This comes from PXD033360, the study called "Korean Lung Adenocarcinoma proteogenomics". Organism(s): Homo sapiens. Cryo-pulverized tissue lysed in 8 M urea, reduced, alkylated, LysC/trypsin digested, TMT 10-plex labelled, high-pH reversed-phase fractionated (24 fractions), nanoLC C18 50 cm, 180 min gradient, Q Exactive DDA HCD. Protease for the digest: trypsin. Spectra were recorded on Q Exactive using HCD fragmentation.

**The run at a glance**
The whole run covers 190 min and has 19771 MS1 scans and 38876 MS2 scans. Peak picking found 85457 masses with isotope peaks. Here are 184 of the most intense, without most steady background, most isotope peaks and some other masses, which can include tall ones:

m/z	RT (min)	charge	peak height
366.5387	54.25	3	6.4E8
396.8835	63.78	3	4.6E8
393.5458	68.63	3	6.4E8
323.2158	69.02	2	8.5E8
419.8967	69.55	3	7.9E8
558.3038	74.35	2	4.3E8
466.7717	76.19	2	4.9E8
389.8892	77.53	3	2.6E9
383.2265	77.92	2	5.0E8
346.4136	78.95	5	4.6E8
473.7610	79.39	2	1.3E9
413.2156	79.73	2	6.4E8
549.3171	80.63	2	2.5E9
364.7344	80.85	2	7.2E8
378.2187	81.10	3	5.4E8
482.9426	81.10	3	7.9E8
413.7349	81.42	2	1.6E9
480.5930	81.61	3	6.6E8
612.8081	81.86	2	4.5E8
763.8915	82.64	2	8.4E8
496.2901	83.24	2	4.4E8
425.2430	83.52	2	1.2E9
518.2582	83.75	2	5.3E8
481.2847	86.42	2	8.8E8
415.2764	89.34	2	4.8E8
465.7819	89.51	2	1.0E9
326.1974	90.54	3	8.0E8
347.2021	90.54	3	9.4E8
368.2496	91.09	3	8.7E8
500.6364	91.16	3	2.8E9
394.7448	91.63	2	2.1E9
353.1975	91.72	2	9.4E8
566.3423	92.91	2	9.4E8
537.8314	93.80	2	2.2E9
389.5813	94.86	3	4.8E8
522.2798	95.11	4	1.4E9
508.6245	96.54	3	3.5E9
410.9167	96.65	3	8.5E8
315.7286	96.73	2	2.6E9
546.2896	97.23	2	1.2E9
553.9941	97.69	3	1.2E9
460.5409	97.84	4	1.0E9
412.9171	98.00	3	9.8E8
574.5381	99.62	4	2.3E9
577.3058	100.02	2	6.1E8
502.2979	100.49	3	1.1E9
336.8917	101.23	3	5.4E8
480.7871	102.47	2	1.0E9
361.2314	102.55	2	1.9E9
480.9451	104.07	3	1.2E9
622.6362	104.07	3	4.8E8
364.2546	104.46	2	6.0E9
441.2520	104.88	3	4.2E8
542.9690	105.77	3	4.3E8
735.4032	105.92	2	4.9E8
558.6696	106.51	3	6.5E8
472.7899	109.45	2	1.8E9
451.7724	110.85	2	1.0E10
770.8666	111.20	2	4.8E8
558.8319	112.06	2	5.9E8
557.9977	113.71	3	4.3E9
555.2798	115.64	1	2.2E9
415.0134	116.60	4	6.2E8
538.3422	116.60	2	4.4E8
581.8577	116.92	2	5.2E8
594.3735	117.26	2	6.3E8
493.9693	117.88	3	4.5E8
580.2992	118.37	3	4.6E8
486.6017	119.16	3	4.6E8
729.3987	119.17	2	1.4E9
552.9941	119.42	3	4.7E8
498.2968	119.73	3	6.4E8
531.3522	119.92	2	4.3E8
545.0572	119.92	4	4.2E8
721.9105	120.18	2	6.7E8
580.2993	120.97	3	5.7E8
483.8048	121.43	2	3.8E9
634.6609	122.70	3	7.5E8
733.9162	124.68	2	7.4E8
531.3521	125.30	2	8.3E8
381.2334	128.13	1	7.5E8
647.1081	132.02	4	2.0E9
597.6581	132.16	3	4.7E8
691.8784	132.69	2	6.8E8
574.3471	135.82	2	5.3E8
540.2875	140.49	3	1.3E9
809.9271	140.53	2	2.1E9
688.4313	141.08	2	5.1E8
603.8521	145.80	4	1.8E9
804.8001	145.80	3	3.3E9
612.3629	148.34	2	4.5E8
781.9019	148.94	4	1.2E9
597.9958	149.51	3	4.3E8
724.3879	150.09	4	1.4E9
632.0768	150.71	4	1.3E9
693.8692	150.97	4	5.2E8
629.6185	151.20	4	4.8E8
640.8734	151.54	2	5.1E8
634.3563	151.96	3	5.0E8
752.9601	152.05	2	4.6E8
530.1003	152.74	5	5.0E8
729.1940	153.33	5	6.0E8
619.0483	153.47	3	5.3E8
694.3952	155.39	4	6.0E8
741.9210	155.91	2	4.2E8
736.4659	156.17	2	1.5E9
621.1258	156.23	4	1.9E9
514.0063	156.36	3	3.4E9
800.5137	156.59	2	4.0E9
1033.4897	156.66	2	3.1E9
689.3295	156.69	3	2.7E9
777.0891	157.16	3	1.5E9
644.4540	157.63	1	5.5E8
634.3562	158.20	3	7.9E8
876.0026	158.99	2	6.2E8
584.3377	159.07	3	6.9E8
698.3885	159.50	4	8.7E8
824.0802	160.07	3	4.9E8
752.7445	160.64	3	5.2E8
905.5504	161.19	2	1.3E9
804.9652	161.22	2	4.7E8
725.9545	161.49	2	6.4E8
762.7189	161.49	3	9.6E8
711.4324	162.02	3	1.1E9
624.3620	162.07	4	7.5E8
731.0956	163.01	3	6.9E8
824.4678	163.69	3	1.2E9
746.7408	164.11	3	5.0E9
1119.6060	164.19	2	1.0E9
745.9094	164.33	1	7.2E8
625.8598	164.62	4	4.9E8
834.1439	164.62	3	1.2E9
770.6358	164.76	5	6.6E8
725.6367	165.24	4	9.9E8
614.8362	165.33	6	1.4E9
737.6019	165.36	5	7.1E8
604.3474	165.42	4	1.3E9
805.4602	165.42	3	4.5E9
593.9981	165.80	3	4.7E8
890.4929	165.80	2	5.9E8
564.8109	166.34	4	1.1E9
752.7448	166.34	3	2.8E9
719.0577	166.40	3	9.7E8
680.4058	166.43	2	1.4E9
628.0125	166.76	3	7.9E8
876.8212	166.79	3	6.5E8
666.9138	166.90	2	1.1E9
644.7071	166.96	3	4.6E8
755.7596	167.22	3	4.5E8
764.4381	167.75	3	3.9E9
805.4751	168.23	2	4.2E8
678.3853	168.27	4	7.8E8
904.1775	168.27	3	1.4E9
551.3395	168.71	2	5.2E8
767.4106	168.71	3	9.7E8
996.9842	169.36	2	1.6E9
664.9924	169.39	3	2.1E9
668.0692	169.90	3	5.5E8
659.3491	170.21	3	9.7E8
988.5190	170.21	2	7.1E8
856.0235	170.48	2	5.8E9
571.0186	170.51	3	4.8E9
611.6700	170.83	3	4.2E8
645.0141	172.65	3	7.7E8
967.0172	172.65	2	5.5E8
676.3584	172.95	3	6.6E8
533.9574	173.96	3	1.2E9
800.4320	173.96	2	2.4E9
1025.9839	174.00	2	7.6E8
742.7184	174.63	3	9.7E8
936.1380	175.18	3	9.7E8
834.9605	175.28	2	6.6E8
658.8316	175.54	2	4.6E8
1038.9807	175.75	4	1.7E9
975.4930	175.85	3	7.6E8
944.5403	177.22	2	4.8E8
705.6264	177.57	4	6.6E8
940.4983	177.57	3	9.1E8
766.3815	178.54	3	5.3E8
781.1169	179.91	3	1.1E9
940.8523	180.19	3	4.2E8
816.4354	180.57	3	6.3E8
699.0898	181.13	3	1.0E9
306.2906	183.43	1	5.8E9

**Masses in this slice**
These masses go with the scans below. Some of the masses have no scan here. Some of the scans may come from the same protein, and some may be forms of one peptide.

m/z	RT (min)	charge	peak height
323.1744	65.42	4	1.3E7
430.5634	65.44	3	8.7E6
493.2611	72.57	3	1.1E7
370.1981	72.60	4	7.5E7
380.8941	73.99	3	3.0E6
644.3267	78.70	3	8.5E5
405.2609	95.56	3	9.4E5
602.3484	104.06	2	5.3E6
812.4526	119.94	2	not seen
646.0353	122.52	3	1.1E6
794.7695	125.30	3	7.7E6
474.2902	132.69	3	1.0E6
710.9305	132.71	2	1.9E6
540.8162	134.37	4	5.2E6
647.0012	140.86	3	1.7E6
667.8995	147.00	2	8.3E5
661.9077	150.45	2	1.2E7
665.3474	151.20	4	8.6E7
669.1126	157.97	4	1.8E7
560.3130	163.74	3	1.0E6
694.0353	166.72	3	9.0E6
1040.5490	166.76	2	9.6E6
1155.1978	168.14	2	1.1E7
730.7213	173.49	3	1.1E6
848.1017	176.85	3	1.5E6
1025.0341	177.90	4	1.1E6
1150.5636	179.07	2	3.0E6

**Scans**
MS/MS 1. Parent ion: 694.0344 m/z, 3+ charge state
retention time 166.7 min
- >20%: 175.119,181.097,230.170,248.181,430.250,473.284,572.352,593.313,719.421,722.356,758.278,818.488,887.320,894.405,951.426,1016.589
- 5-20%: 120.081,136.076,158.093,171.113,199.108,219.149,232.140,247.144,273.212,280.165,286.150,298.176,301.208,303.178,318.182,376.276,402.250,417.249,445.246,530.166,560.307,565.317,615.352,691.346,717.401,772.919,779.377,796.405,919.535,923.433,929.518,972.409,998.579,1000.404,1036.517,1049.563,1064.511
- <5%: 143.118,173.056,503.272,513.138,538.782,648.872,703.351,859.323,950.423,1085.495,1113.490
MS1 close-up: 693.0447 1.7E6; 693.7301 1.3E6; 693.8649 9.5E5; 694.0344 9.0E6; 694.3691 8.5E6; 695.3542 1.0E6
First choice: (+229.16)-AEYEGDGIPTVFVAVAGR
Conf.: near certain, 99%
Source protein: Bifunctional phosphoribosylaminoimidazole carboxylase/phosphoribosylaminoimidazole succinocarboxamide synthetase (PAICS, P22234)
Peak assignments:
- Imm-F, 120.081
- Imm-Y, 136.076
- GI-28 internal, 143.118
- y1-17, 158.093
- GI internal, 171.113
- GD internal, 173.056
- y1, 175.119
- PT-18 internal, 181.097
- PT internal, 199.108
- VF-28 internal, 219.149
- tag ion, 230.170
- y2, 232.140
- VF internal, 247.144
- a1, 273.212
- PTV-18 internal, 280.165
- y3-17, 286.150
- PTV internal, 298.176
- b1, 301.208
- y3, 303.178
- FVA internal, 318.182
- y4, 402.250
- VFVA internal, 417.249
- b2, 430.250
- PTVF internal, 445.246
- y5, 473.284
- a3, 565.317
- y6, 572.352
- b3, 593.313
- PTVFVA internal, 615.352
- y7, 719.421
- b4, 722.356
- b5, 779.377
- y8, 818.488
- b6, 894.405
- y9, 919.535
- a7, 923.433
- b7, 951.426
- y10-18, 998.579
- y10, 1016.589
- a8, 1036.517
- b8, 1064.511

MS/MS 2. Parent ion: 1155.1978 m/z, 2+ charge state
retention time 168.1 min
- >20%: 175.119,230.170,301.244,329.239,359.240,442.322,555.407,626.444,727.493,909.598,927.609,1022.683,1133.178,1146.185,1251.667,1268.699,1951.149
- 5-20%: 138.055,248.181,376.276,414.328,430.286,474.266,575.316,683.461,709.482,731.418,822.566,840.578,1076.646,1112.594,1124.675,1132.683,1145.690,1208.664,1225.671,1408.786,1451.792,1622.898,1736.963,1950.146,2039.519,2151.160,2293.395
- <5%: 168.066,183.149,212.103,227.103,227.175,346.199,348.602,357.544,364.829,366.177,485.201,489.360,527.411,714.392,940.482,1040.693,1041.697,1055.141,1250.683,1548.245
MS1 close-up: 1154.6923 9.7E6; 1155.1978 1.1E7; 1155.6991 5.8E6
First choice: (+229.16)-VLLATLSIPITPERTDIAR picked at isotope +1
Conf.: near certain, 99%
Source protein: Eukaryotic translation initiation factor 3 subunit A (EIF3A, Q14152)
Peak assignments:
- y1, 175.119
- PE internal, 227.103
- LL internal, 227.175
- tag ion, 230.170
- a1, 301.244
- b1, 329.239
- y3, 359.240
- a2, 414.328
- b2, 442.322
- y4, 474.266
- a3, 527.411
- b3, 555.407
- y5, 575.316
- b4, 626.444
- b5-18, 709.482
- y6-17, 714.392
- b5, 727.493
- y6, 731.418
- b6-18, 822.566
- b6, 840.578
- b7-18, 909.598
- b7, 927.609
- y8-17, 940.482
- b8-18, 1022.683
- b8, 1040.693
- b8 isotope, 1041.697
- prec-18(2+), 1145.690
- prec-17(2+), 1146.185
- y11-18, 1250.683
- y11-17, 1251.667
- y11, 1268.699
- y13-17, 1451.792
- y16-17, 1736.963
- b16, 1950.146
- b16 isotope, 1951.149

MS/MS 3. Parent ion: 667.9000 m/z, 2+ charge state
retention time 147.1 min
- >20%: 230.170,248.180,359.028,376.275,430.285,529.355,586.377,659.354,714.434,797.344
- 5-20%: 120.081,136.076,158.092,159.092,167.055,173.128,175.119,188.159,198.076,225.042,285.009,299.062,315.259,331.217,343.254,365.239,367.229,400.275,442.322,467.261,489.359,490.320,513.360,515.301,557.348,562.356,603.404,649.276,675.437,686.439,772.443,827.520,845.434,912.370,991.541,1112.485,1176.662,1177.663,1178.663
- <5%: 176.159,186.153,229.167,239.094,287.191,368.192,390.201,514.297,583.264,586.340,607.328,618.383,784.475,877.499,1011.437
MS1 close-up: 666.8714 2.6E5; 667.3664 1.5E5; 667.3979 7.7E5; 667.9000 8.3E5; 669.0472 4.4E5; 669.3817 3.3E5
First choice: (+229.16)-INSDIWK(+229.16) picked at isotope +1
Conf.: very likely, 95%
Source protein: Amyloid beta precursor protein binding family B member 2 (APBB2, Q92870)
Peak assignments:
- Imm-W, 159.092
- tag ion, 230.170
- a1, 315.259
- b1, 343.254
- y1, 376.275
- y2, 562.356
- b4, 659.354
- y3, 675.437
- b5, 772.443
- y5, 877.499
- y6, 991.541

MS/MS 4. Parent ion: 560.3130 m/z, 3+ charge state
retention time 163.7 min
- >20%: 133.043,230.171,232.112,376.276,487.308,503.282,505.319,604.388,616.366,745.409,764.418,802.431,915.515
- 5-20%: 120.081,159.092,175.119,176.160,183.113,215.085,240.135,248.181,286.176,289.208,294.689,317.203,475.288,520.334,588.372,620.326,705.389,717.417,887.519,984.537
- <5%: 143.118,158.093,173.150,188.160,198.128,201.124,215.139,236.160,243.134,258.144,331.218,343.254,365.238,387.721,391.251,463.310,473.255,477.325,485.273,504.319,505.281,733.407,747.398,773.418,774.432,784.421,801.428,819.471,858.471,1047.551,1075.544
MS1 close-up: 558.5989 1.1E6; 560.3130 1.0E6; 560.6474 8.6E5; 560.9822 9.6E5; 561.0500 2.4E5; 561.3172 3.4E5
First choice: (+229.16)-SWLEGLC(+57.02)VEK(+229.16)
Conf.: near certain, 99%
Source protein: ERO1-like protein alpha (ERO1A, Q96HE7)
Peak assignments:
- Imm-C(cam), 133.043
- Imm-W, 159.092
- LE-28 internal, 215.139
- tag ion, 230.171
- LE internal, 243.134
- a1, 289.208
- b1, 317.203
- y1, 376.276
- a2, 475.288
- b2-18, 485.273
- y2-18, 487.308
- b2, 503.282
- y2, 505.319
- a3, 588.372
- y3, 604.388
- b3, 616.366
- a4, 717.417
- b4, 745.409
- y4-17, 747.398
- y4, 764.418
- a5, 774.432
- b5-18, 784.421
- b5, 802.431
- a6, 887.519
- b6, 915.515
- a7, 1047.551
- b7, 1075.544

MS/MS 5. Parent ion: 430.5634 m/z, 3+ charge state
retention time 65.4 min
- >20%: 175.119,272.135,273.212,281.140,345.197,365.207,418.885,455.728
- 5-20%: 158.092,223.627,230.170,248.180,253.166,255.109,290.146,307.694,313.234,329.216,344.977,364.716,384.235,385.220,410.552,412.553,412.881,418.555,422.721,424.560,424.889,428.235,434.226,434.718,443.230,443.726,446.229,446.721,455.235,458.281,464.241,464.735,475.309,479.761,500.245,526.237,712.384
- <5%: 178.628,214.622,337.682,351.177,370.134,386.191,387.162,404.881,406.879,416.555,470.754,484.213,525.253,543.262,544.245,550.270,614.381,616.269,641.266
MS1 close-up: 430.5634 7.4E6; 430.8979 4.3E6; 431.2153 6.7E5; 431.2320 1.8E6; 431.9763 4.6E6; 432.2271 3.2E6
First choice: (+229.16)-DLRDDRDR
Conf.: near certain, 99%
Source protein: Eukaryotic translation initiation factor 3 subunit A (EIF3A, Q14152)
Peak assignments:
- y1-17, 158.092
- y1, 175.119
- y3-18(2+), 214.622
- y3(2+), 223.627
- tag ion, 230.170
- y2-18, 272.135
- y4(2+), 281.140
- y2, 290.146
- b3(2+), 307.694
- b1, 345.197
- b4(2+), 365.207
- LRD internal, 385.220
- RDD internal, 387.162
- b5(2+), 422.721
- prec-18(3+), 424.560
- prec-17(3+), 424.889
- y3-18, 428.235
- b2, 458.281
- y7-18(2+), 464.241
- y7-17(2+), 464.735
- LRDD internal, 500.245
- y4-18, 543.262
- y4-17, 544.245
- b3, 614.381
- b4-17, 712.384

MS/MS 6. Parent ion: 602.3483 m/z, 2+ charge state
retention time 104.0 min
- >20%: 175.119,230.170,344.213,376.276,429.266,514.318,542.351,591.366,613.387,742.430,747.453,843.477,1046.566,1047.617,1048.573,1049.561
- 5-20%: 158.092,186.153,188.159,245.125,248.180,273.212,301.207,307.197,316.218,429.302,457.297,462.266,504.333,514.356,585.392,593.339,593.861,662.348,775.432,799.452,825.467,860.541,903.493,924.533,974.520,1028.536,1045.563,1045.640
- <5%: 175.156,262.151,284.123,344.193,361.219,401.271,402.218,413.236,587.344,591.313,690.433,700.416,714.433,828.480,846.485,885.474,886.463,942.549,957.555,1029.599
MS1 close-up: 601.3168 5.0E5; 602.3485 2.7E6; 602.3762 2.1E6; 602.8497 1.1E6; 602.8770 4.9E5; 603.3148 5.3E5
First choice: (+229.16)-AQLAETVSR
Conf.: near certain, 99%
Source protein: Histone deacetylase complex subunit SAP30L (SAP30L, Q9HAJ7)
Peak assignments:
- y1-17, 158.092
- y1, 175.119
- tag ion, 230.170
- y2-17, 245.125
- y2, 262.151
- a1, 273.212
- b1, 301.207
- y3-17, 344.193
- y3, 361.219
- a2, 401.271
- b2, 429.266
- y4, 462.266
- a3, 514.356
- b3, 542.351
- a4, 585.392
- y5, 591.313
- prec-18(2+), 593.339
- b4, 613.387
- y6, 662.348
- a5, 714.433
- b5, 742.430
- y7, 775.432
- b6-18, 825.467
- b6, 843.477
- y8-18, 885.474
- y8-17, 886.463
- y8, 903.493
- b7-18, 924.533
- b7, 942.549
Probably mixed in: (+229.16)-NLGVSQK(+229.16) (2+), giving y1 376.276, b2 457.297, y2 504.333, b3 514.318, y3 591.366, y4 690.433, b5 700.416, y5 747.453, b6 828.480, y6 860.541

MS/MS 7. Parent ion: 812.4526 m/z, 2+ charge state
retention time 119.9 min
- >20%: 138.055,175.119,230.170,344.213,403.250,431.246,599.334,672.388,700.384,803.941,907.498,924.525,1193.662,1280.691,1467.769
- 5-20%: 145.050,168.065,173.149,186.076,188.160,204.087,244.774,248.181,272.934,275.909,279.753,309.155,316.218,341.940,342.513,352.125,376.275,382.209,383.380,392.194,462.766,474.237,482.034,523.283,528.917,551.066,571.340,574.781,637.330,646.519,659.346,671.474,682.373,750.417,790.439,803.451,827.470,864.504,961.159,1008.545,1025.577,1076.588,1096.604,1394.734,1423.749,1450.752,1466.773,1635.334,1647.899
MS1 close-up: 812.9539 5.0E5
First choice: (+229.16)-NSPATPPNTLNLR
Conf.: near certain, 99%
Source protein: Amyloid beta precursor protein binding family B member 2 (APBB2, Q92870)
Peak assignments:
- y1, 175.119
- tag ion, 230.170
- PPN internal, 309.155
- a1, 316.218
- b1, 344.213
- a2, 403.250
- b2, 431.246
- y8(2+), 462.766
- PPNTL internal, 523.283
- a4, 571.340
- b4, 599.334
- PPNTLN internal, 637.330
- a5, 672.388
- b5-18, 682.373
- b5, 700.384
- prec-18(2+), 803.451
- prec-17(2+), 803.941
- y7, 827.470
- y8-17, 907.498
- y8, 924.525
- b8, 1008.545
- y9, 1025.577
- y10, 1096.604
- y11, 1193.662
- y12, 1280.691

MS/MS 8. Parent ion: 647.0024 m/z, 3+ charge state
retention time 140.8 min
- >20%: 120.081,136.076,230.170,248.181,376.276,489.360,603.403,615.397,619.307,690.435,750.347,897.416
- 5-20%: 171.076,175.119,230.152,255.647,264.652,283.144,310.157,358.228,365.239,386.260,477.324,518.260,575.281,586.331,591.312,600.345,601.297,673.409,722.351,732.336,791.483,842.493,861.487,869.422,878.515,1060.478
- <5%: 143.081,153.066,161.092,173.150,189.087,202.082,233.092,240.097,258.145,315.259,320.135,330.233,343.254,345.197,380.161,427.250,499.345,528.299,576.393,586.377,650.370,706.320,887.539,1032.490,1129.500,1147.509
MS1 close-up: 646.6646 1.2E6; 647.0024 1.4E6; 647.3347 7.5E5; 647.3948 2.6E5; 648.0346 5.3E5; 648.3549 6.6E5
First choice: (+229.16)-QC(+57.02)TMFYSTSNIK(+229.16) picked at isotope +1
Conf.: near certain, 99%
Source protein: Complement C5 (C5, P01031)
Peak assignments:
- Imm-F, 120.081
- Imm-Y, 136.076
- ST-28 internal, 161.092
- ST-18 internal, 171.076
- ST internal, 189.087
- SN internal, 202.082
- tag ion, 230.170
- a1, 330.233
- b1, 358.228
- y1, 376.276
- TMF internal, 380.161
- y2, 489.360
- b2, 518.260
- y3-17, 586.377
- a3, 591.312
- b3-18, 601.297
- y3, 603.403
- b3, 619.307
- y4-17, 673.409
- y4, 690.435
- a4, 722.351
- b4-18, 732.336
- b4, 750.347
- y5, 791.483
- y6-17, 861.487
- a5, 869.422
- y6, 878.515
- b5, 897.416
- a6, 1032.490
- b6, 1060.478
- b7-18, 1129.500
- b7, 1147.509

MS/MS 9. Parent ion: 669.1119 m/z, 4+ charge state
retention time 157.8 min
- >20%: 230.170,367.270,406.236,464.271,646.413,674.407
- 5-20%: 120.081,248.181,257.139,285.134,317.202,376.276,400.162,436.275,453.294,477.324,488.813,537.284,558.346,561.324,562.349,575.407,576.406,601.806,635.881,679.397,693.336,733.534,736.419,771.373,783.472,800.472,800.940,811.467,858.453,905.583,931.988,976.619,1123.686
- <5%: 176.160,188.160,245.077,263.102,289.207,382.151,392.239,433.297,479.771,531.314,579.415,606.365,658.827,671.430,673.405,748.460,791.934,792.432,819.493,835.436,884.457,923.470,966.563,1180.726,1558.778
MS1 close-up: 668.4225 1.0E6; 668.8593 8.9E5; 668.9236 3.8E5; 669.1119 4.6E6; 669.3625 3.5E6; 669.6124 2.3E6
First choice: (+229.16)-SFPLHFDENSFFAGDK(+229.16)K(+229.16)
Conf.: near certain, 99%
Source protein: ERO1-like protein alpha (ERO1A, Q96HE7)
Peak assignments:
- Imm-F, 120.081
- tag ion, 230.170
- DE internal, 245.077
- HF-28 internal, 257.139
- FD internal, 263.102
- HF internal, 285.134
- a1, 289.207
- b1, 317.202
- y2(2+), 367.270
- y1, 376.276
- HFD internal, 400.162
- b5(2+), 406.236
- a2, 436.275
- y4(2+), 453.294
- b2, 464.271
- b6(2+), 479.771
- y5(2+), 488.813
- b7(2+), 537.284
- b3, 561.324
- y6(2+), 562.349
- b8(2+), 601.806
- y7(2+), 635.881
- a4, 646.413
- b9(2+), 658.827
- b4, 674.407
- y8(2+), 679.397
- b10-18(2+), 693.336
- y2, 733.534
- y9(2+), 736.419
- a5, 783.472
- y10-18(2+), 791.934
- y10-17(2+), 792.432
- y10(2+), 800.940
- b5, 811.467
- y11(2+), 858.453
- y4, 905.583
- y12-17(2+), 923.470
- y12(2+), 931.988
- y5, 976.619
- y6, 1123.686

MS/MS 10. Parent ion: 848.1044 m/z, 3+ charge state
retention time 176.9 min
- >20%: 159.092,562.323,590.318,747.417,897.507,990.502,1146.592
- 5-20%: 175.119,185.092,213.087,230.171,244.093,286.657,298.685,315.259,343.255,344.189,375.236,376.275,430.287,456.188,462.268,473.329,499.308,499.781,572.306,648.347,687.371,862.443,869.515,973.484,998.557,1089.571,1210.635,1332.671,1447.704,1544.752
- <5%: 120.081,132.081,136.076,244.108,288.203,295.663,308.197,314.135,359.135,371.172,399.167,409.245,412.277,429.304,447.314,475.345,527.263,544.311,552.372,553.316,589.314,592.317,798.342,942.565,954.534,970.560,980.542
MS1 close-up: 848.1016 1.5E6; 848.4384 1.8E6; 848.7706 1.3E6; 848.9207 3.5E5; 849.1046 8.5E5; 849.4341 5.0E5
First choice: (+229.16)-ISC(+57.02)PPLTPDWGVQDVWSSLR
Conf.: near certain, 99%
Source protein: Bifunctional phosphoribosylaminoimidazole carboxylase/phosphoribosylaminoimidazole succinocarboxamide synthetase (PAICS, P22234)
Peak assignments:
- Imm-W, 159.092
- y1, 175.119
- PD-28 internal, 185.092
- PD internal, 213.087
- tag ion, 230.171
- QD internal, 244.093
- WG internal, 244.108
- y2, 288.203
- PPL internal, 308.197
- TPD internal, 314.135
- a1, 315.259
- b1, 343.255
- DWG internal, 359.135
- y3, 375.236
- PDW internal, 399.167
- PPLT internal, 409.245
- b2-18, 412.277
- b2, 430.287
- PDWG internal, 456.188
- y4, 462.268
- a3, 562.323
- b3-18, 572.306
- b3, 590.318
- y5, 648.347
- b4, 687.371
- y6, 747.417
- y7, 862.443
- a6, 869.515
- b6, 897.507
- a7, 970.560
- y8-17, 973.484
- b7-18, 980.542
- y8, 990.502
- b7, 998.557
- y9, 1089.571
- y10, 1146.592
- b9, 1210.635
- y11, 1332.671
- y12, 1447.704
- y13, 1544.752

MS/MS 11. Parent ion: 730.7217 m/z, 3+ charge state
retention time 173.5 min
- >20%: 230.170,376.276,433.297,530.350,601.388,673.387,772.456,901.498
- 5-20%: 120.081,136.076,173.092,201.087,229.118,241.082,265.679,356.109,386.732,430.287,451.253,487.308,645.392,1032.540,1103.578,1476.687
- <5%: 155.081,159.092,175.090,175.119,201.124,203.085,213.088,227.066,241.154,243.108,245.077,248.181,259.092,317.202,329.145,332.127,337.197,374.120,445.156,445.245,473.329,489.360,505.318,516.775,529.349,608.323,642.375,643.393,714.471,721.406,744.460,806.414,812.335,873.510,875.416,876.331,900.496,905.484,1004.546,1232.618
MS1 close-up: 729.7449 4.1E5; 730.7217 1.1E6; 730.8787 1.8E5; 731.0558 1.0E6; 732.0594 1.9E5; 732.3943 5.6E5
First choice: (+229.16)-SLGWVEMAEEDLAPGK(+229.16)
Conf.: near certain, 99%
Source protein: Amyloid beta precursor protein binding family B member 2 (APBB2, Q92870)
Peak assignments:
- PG internal, 155.081
- Imm-W, 159.092
- AE-28 internal, 173.092
- MA-28 internal, 175.090
- AE internal, 201.087
- VE-28 internal, 201.124
- MA internal, 203.085
- ED-18 internal, 227.066
- VE internal, 229.118
- tag ion, 230.170
- EE-18 internal, 241.082
- ED internal, 245.077
- EE internal, 259.092
- y3(2+), 265.679
- b1, 317.202
- EMA internal, 332.127
- EED-18 internal, 356.109
- EED internal, 374.120
- y1, 376.276
- b2, 430.287
- y2, 433.297
- AEED internal, 445.156
- b3, 487.308
- y3, 530.350
- y4, 601.388
- a4, 645.392
- b4, 673.387
- y5, 714.471
- a5, 744.460
- b5, 772.456
- a6, 873.510
- b6, 901.498
- a7, 1004.546
- b7, 1032.540
- b8, 1103.578
- b9, 1232.618
- b11, 1476.687

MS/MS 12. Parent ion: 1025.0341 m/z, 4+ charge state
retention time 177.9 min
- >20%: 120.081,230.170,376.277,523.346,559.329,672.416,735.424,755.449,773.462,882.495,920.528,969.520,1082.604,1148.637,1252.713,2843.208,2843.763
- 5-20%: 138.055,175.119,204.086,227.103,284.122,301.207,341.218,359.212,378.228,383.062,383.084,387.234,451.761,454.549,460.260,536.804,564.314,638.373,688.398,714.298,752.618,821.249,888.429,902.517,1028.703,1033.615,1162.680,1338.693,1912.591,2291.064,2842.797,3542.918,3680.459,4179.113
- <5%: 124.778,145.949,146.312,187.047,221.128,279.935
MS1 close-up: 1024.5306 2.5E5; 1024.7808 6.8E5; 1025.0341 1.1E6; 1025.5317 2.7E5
First choice: (+229.16)-ETVLTFIDPEGSEVDM(+15.99)VEEIDHIGIISFPDFK(+229.16) picked at isotope +1
Conf.: likely, 75%
Also possible: (+229.16)-ETVLTFIDP(+15.99)EGSEVDMVEEIDHIGIISFPDFK(+229.16) picked at isotope +1 [long shot, 10%]
The peaks do not settle the modification site.
Source protein: Complement C5 (C5, P01031)
Peak assignments, taking the likeliest candidate:
- Imm-F, 120.081
- PE internal, 227.103
- tag ion, 230.170
- PEG internal, 284.122
- b1, 359.212
- y1, 376.277
- b2, 460.260
- y2, 523.346
- b3, 559.329
- y3, 638.373
- b4, 672.416
- y4, 735.424
- b5-18, 755.449
- b5, 773.462
- y5, 882.495
- b6-18, 902.517
- b6, 920.528
- y6, 969.520
- b7, 1033.615
- y7, 1082.604
- b8, 1148.637
- y9, 1252.713

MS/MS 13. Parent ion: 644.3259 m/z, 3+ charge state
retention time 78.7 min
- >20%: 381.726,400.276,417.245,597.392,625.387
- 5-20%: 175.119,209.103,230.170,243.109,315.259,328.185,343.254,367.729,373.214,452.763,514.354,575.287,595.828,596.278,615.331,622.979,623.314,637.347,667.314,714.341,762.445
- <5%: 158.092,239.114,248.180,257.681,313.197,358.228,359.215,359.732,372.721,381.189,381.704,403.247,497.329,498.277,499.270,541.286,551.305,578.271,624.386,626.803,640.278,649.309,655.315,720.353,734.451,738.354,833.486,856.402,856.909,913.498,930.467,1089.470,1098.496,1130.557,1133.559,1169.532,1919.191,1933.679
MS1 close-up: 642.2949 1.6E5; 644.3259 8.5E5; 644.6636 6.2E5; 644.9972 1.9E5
First choice: (+229.16)-IGPQHAATNATHAGNQGG
Conf.: near certain, 99%
Source protein: Ras-related protein Rab-2A (RAB2A, P61019)
Peak assignments:
- HA internal, 209.103
- tag ion, 230.170
- TH internal, 239.114
- y3-18, 243.109
- a1, 315.259
- b1, 343.254
- b5-18(2+), 372.721
- b5-17(2+), 373.214
- HAAT internal, 381.189
- b5(2+), 381.726
- b2, 400.276
- b6(2+), 417.245
- b7(2+), 452.763
- b3, 497.329
- b9-18(2+), 551.305
- b10(2+), 595.828
- a4, 597.392
- b4, 625.387
- b11-18(2+), 637.347
- y7, 640.278
- a5, 734.451
- b5, 762.445
- b6, 833.486
- y12, 1098.496
- y13, 1169.532

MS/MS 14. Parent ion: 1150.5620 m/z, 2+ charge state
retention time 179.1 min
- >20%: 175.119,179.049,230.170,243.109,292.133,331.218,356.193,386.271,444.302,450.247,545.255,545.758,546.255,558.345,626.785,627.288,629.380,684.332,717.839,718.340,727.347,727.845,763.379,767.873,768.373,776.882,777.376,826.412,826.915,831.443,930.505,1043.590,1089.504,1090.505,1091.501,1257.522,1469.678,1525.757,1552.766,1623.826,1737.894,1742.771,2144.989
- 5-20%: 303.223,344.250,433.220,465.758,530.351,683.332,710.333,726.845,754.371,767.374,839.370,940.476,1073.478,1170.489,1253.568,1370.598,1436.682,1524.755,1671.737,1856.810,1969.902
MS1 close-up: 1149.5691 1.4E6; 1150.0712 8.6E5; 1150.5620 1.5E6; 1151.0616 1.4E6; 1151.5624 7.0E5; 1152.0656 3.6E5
First choice: (+229.16)-TLNASDVLSAMEEMEFQR
Conf.: near certain, 99%
Source protein: DNA polymerase epsilon subunit 3 (POLE3, Q9NRF9)
Peak assignments:
- y1, 175.119
- tag ion, 230.170
- a1, 303.223
- b1, 331.218
- y3-17, 433.220
- b2, 444.302
- y3, 450.247
- a3, 530.351
- b3, 558.345
- b4, 629.380
- y5, 710.333
- b6, 831.443
- y6, 839.370
- b7, 930.505
- b8, 1043.590
- y9, 1170.489
- y10, 1257.522
- y11, 1370.598
- y12, 1469.678
- y14, 1671.737
- y15, 1742.771
- y16, 1856.810
- y17, 1969.902

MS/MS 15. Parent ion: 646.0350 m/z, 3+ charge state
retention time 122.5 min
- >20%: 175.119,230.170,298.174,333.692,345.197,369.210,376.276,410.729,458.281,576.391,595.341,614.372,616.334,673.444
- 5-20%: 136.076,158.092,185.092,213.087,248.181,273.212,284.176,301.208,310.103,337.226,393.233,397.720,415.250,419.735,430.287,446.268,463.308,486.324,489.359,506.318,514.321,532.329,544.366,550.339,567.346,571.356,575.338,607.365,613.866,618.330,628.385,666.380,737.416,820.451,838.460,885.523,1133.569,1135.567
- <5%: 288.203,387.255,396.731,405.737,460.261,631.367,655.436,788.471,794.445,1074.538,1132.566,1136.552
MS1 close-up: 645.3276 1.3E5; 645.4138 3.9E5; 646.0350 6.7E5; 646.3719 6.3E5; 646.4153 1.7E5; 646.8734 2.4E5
First choice: (+229.16)-DLHAATVNPDPSLK(+229.16)
Conf.: near certain, 99%
Source protein: Amyloid beta precursor protein binding family B member 2 (APBB2, Q92870)
Peak assignments:
- PS internal, 185.092
- PD internal, 213.087
- tag ion, 230.170
- b3(2+), 298.174
- b4(2+), 333.692
- y4(2+), 337.226
- b1, 345.197
- b5(2+), 369.210
- y1, 376.276
- b6-18(2+), 410.729
- b6(2+), 419.735
- a2, 430.287
- b2, 458.281
- b7-18(2+), 460.261
- y2, 489.359
- a3, 567.346
- y3, 576.391
- b3, 595.341
- y4-18, 655.436
- b4, 666.380
- y4, 673.444
- b5, 737.416
- y5, 788.471
- b6-18, 820.451
- b6, 838.460
- y6, 885.523

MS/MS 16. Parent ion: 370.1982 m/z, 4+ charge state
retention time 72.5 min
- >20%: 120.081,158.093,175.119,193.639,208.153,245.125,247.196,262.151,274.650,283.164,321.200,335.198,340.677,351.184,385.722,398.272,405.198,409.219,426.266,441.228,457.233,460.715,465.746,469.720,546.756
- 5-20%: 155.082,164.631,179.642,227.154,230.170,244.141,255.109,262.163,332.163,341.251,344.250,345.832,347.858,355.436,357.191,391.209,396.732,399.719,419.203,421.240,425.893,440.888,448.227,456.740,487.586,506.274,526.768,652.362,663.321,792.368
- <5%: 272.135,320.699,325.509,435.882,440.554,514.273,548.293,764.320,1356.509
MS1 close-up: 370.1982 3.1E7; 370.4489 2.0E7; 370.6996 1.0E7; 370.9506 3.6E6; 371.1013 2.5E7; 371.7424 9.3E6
First choice: (+229.16)-RGPEEDRFSR
Conf.: near certain, 99%
Source protein: Eukaryotic translation initiation factor 3 subunit A (EIF3A, Q14152)
Peak assignments:
- Imm-F, 120.081
- GP internal, 155.082
- y1-17, 158.093
- y1, 175.119
- b1(2+), 193.639
- tag ion, 230.170
- y2-18, 244.141
- y2-17, 245.125
- y2, 262.151
- b3-17(2+), 262.163
- DR internal, 272.135
- y4-17(2+), 274.650
- y4(2+), 283.164
- y5-17(2+), 332.163
- b4(2+), 335.198
- y5(2+), 340.677
- y8(3+), 345.832
- b7(3+), 357.191
- y3-18, 391.209
- b5(2+), 399.719
- y6(2+), 405.198
- y3, 409.219
- DRF internal, 419.203
- b2-17, 426.266
- b6-18(2+), 448.227
- b6(2+), 457.233
- y7-18(2+), 460.715
- y7(2+), 469.720
- b7-17(2+), 526.768
- y9(2+), 546.756
- y4-17, 548.293
- b4-17, 652.362
- y5-17, 663.321
- y6-17, 792.368

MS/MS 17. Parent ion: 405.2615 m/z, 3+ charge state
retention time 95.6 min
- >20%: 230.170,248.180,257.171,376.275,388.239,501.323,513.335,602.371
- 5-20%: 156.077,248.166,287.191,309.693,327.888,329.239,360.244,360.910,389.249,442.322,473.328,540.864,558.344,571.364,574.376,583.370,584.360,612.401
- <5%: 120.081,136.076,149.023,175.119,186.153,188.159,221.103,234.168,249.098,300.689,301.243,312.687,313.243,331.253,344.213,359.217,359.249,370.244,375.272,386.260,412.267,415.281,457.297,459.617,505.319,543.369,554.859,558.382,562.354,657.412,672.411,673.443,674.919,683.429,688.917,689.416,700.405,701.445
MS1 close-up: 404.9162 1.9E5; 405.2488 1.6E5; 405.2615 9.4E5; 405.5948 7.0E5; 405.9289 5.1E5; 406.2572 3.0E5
First choice: (+229.16)-GTITVHK(+229.16)
Conf.: near certain, 98%
Source protein: Kinesin-like protein KIF3A (KIF3A, Q9Y496)
Peak assignments:
- tag ion, 230.170
- y2(2+), 257.171
- b1, 287.191
- y1-17, 359.249
- a2, 360.244
- y1, 376.275
- b2, 388.239
- a3, 473.328
- b3, 501.323
- y2, 513.335
- a4, 574.376
- b4-18, 584.360
- b4, 602.371
- y3, 612.401
- a5, 673.443
- b5-18, 683.429
- b5, 701.445

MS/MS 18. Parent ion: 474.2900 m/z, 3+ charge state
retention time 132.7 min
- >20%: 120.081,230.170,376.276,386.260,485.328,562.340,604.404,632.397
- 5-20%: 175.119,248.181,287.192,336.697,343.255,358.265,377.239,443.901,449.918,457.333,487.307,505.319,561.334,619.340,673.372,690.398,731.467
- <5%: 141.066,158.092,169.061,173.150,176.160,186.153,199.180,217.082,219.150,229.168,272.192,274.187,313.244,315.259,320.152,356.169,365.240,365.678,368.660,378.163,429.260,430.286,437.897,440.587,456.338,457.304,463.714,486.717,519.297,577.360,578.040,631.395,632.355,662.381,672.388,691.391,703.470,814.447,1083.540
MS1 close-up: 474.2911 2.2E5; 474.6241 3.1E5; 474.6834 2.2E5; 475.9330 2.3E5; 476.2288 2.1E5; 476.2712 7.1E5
First choice: (+229.16)-GVVFVQGEK(+229.16)
Conf.: near certain, 99%
Source protein: Tuftelin-interacting protein 11 (TFIP11, Q9UBB9)
Peak assignments:
- Imm-F, 120.081
- tag ion, 230.170
- b1, 287.192
- y4-18(2+), 336.697
- a2, 358.265
- y1, 376.276
- b2, 386.260
- a3, 457.333
- b3, 485.328
- y2-18, 487.307
- y2, 505.319
- y3, 562.340
- a4, 604.404
- b4, 632.397
- y4-18, 672.388
- y4-17, 673.372
- y4, 690.398
- a5, 703.470
- b5, 731.467

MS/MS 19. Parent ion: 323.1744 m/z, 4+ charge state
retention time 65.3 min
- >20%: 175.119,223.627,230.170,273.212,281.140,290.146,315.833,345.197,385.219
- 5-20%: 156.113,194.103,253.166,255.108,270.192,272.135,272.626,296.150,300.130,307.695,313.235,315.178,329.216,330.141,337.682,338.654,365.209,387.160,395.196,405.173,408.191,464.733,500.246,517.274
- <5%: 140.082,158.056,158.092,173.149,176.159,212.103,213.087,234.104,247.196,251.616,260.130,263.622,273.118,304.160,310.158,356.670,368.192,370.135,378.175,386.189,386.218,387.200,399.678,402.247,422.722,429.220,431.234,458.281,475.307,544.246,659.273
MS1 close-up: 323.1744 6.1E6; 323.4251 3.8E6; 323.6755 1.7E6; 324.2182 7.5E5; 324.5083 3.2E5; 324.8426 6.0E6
Same neutral mass as scan 5, in a different charge state and at about the same time. Shared peaks include scan 5's b2, b3(2+), b4(2+), b5(2+), y1, y2, y3(2+) and y4(2+).
First choice: (+229.16)-DLRDDRDR
Conf.: near certain, 99%
Source protein: Eukaryotic translation initiation factor 3 subunit A (EIF3A, Q14152)
Peak assignments:
- y1-17, 158.092
- y1, 175.119
- y3(2+), 223.627
- tag ion, 230.170
- LR internal, 270.192
- y2-18, 272.135
- y4-17(2+), 272.626
- y2-17, 273.118
- y4(2+), 281.140
- y2, 290.146
- b3(2+), 307.695
- y7(3+), 315.833
- y5-17(2+), 330.141
- y5(2+), 338.654
- b1, 345.197
- b4(2+), 365.209
- LRD internal, 385.219
- RDD internal, 387.160
- y6-17(2+), 408.191
- b5(2+), 422.722
- y3-17, 429.220
- b2, 458.281
- y7-17(2+), 464.733
- LRDD internal, 500.246
- y4-17, 544.246
- y5-17, 659.273

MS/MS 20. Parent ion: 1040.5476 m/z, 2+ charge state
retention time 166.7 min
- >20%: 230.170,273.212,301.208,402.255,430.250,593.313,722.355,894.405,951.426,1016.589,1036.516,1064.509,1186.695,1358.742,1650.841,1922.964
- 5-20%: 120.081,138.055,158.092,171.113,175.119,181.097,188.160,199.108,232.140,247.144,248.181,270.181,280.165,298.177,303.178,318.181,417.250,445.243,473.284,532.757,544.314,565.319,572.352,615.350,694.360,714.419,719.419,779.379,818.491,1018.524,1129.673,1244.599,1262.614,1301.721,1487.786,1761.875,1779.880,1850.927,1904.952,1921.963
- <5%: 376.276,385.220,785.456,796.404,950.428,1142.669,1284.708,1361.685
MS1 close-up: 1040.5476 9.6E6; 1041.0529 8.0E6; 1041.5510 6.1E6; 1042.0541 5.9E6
Same neutral mass as scan 1, in a different charge state and at about the same time. Recurring here: that scan's y1, y2, y3, y5, y6, y7, y8 and y10.
First choice: (+229.16)-AEYEGDGIPTVFVAVAGR
Conf.: near certain, 99%
Source protein: Bifunctional phosphoribosylaminoimidazole carboxylase/phosphoribosylaminoimidazole succinocarboxamide synthetase (PAICS, P22234)
Peak assignments:
- Imm-F, 120.081
- y1-17, 158.092
- GI internal, 171.113
- y1, 175.119
- PT-18 internal, 181.097
- PT internal, 199.108
- tag ion, 230.170
- y2, 232.140
- VF internal, 247.144
- VAV internal, 270.181
- a1, 273.212
- PTV-18 internal, 280.165
- PTV internal, 298.177
- b1, 301.208
- y3, 303.178
- FVA internal, 318.181
- y4-17, 385.220
- a2, 402.255
- VFVA internal, 417.250
- b2, 430.250
- PTVF internal, 445.243
- y5, 473.284
- PTVFV internal, 544.314
- a3, 565.319
- y6, 572.352
- b3, 593.313
- PTVFVA internal, 615.350
- a4, 694.360
- y7, 719.419
- b4, 722.355
- b5, 779.379
- y8, 818.491
- b6, 894.405
- b7, 951.426
- y10, 1016.589
- a8, 1036.516
- b8, 1064.509
- y11, 1129.673
- y12, 1186.695
- b10-18, 1244.599
- b10, 1262.614
- y13, 1301.721
- y14, 1358.742
- b11, 1361.685
- y15, 1487.786
- y16, 1650.841
- y17-18, 1761.875
- y17, 1779.880

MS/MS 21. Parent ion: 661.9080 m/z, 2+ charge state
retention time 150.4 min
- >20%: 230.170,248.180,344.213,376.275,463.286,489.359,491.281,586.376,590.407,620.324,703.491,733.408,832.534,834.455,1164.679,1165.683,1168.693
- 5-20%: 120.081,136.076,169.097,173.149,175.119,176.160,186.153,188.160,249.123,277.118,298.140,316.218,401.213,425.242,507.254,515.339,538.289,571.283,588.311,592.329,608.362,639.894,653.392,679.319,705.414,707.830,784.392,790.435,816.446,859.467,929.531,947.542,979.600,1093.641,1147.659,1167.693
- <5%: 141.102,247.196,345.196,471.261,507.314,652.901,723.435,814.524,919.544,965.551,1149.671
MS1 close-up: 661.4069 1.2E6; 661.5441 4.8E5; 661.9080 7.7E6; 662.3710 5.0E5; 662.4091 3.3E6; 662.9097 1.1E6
First choice: (+229.16)-NFEITIK(+229.16)
Conf.: near certain, 99%
Source protein: Complement C5 (C5, P01031)
Peak assignments:
- Imm-F, 120.081
- tag ion, 230.170
- FE-28 internal, 249.123
- FE internal, 277.118
- a1, 316.218
- b1, 344.213
- y1, 376.275
- a2, 463.286
- y2, 489.359
- b2, 491.281
- y3, 590.407
- a3, 592.329
- b3, 620.324
- prec-18(2+), 652.901
- prec-17(2+), 653.392
- y4, 703.491
- a4, 705.414
- b4, 733.408
- y5-18, 814.524
- b5-18, 816.446
- y5, 832.534
- b5, 834.455
- a6, 919.544
- b6-18, 929.531
- b6, 947.542
- y6, 979.600

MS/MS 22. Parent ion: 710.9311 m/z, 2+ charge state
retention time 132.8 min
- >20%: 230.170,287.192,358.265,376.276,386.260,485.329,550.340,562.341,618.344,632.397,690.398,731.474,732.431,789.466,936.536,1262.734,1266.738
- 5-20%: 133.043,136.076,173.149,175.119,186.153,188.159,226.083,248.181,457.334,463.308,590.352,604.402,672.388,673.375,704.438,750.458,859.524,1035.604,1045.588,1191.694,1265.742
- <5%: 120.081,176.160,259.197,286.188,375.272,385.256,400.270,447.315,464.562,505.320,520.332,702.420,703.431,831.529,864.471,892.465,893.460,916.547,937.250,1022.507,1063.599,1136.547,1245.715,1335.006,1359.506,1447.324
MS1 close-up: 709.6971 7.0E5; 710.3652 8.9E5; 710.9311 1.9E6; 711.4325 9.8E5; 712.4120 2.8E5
Same neutral mass as scan 18, at another charge and at about the same time. The peaks in common include scan 18's b1, b2, b3, b4, y1, y2, y3 and y4.
First choice: (+229.16)-GVVFVQGEK(+229.16)
Conf.: near certain, 99%
Source protein: Tuftelin-interacting protein 11 (TFIP11, Q9UBB9)
Peak assignments:
- Imm-F, 120.081
- tag ion, 230.170
- a1, 259.197
- b1, 287.192
- a2, 358.265
- y1, 376.276
- b2, 386.260
- a3, 457.334
- b3, 485.329
- y2, 505.320
- y3, 562.341
- a4, 604.402
- b4, 632.397
- y4-18, 672.388
- y4-17, 673.375
- y4, 690.398
- prec-17(2+), 702.420
- y5, 789.466
- a6, 831.529
- b6, 859.524
- b7, 916.547
- y6, 936.536
- y7, 1035.604
- b8, 1045.588

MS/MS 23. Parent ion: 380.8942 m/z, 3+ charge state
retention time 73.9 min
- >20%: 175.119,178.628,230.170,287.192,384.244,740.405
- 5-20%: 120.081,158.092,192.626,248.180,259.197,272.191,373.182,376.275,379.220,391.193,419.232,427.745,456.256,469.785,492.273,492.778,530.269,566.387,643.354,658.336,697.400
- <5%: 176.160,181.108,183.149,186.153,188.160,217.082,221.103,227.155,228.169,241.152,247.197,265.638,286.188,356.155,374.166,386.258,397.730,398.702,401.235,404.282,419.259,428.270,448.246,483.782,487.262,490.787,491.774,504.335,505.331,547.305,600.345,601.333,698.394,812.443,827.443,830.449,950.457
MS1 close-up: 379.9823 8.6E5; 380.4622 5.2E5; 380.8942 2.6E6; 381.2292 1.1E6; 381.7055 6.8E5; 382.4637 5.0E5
First choice: (+229.16)-GPPLRSER
Conf.: near certain, 99%
Source protein: Eukaryotic translation initiation factor 3 subunit A (EIF3A, Q14152)
Peak assignments:
- y1-17, 158.092
- y1, 175.119
- SE internal, 217.082
- tag ion, 230.170
- a1, 259.197
- y4-17(2+), 265.638
- b1, 287.192
- y3-18, 373.182
- y3-17, 374.166
- y6(2+), 379.220
- b2, 384.244
- y3, 391.193
- y7-17(2+), 419.232
- b6(2+), 419.259
- y7(2+), 427.745
- b7(2+), 483.782
- y4-17, 530.269
- y5-17, 643.354
- y6-17, 740.405

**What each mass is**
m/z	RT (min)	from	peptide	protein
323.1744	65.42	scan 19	(+229.16)-DLRDDRDR	EIF3A
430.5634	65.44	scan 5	(+229.16)-DLRDDRDR	EIF3A
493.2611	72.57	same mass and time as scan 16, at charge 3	(+229.16)-RGPEEDRFSR	EIF3A
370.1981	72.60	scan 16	(+229.16)-RGPEEDRFSR	EIF3A
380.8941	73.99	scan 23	(+229.16)-GPPLRSER	EIF3A
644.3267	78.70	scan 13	(+229.16)-IGPQHAATNATHAGNQGG	RAB2A
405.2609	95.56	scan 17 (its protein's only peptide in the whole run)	(+229.16)-GTITVHK(+229.16)	KIF3A (rests on one peptide)
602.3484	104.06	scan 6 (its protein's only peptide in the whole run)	(+229.16)-AQLAETVSR	SAP30L (rests on one peptide)
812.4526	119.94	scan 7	(+229.16)-NSPATPPNTLNLR	APBB2
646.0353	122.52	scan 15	(+229.16)-DLHAATVNPDPSLK(+229.16)	APBB2
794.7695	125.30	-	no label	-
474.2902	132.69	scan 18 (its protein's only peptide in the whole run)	(+229.16)-GVVFVQGEK(+229.16)	TFIP11 (rests on one peptide)
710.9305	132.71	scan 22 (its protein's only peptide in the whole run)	(+229.16)-GVVFVQGEK(+229.16)	TFIP11 (rests on one peptide)
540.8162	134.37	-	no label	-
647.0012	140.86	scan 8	(+229.16)-QC(+57.02)TMFYSTSNIK(+229.16) picked at isotope +1	C5
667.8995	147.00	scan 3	(+229.16)-INSDIWK(+229.16) picked at isotope +1	APBB2
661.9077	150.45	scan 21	(+229.16)-NFEITIK(+229.16)	C5
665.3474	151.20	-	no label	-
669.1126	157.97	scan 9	(+229.16)-SFPLHFDENSFFAGDK(+229.16)K(+229.16)	ERO1A
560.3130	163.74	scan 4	(+229.16)-SWLEGLC(+57.02)VEK(+229.16)	ERO1A
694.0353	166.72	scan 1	(+229.16)-AEYEGDGIPTVFVAVAGR	PAICS
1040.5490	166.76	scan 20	(+229.16)-AEYEGDGIPTVFVAVAGR	PAICS
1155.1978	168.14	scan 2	(+229.16)-VLLATLSIPITPERTDIAR picked at isotope +1	EIF3A
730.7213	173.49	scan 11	(+229.16)-SLGWVEMAEEDLAPGK(+229.16)	APBB2
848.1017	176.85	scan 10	(+229.16)-ISC(+57.02)PPLTPDWGVQDVWSSLR	PAICS
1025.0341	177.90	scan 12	(+229.16)-ETVLTFIDPEGSEVDM(+15.99)VEEIDHIGIISFPDFK(+229.16) picked at isotope +1 (site uncertain)	C5
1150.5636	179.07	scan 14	(+229.16)-TLNASDVLSAMEEMEFQR	POLE3

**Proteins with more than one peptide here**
- Scans 1, 10 and 20: 2 peptides of Bifunctional phosphoribosylaminoimidazole carboxylase/phosphoribosylaminoimidazole succinocarboxamide synthetase (PAICS, P22234). These scans cover residues 314-331 and 348-367 of its 425 residues.
- Scans 2, 5, 16, 19 and 23: 4 peptides of Eukaryotic translation initiation factor 3 subunit A (EIF3A, Q14152). These scans cover residues 322-340, 970-979, 1288-1295 and 1297-1304 of its 1382 residues.
- Scans 3, 7, 11 and 15: 4 peptides of Amyloid beta precursor protein binding family B member 2 (APBB2, Q92870). These scans cover residues 30-42, 362-382 and 423-438 of its 758 residues.
- Scans 4 and 9: 2 peptides of ERO1-like protein alpha (ERO1A, Q96HE7). These scans cover residues 235-244 and 353-369 of its 468 residues.
- Scans 8, 12 and 21: 3 peptides of Complement C5 (C5, P01031). These scans cover residues 158-189, 245-251 and 1504-1515 of its 1676 residues.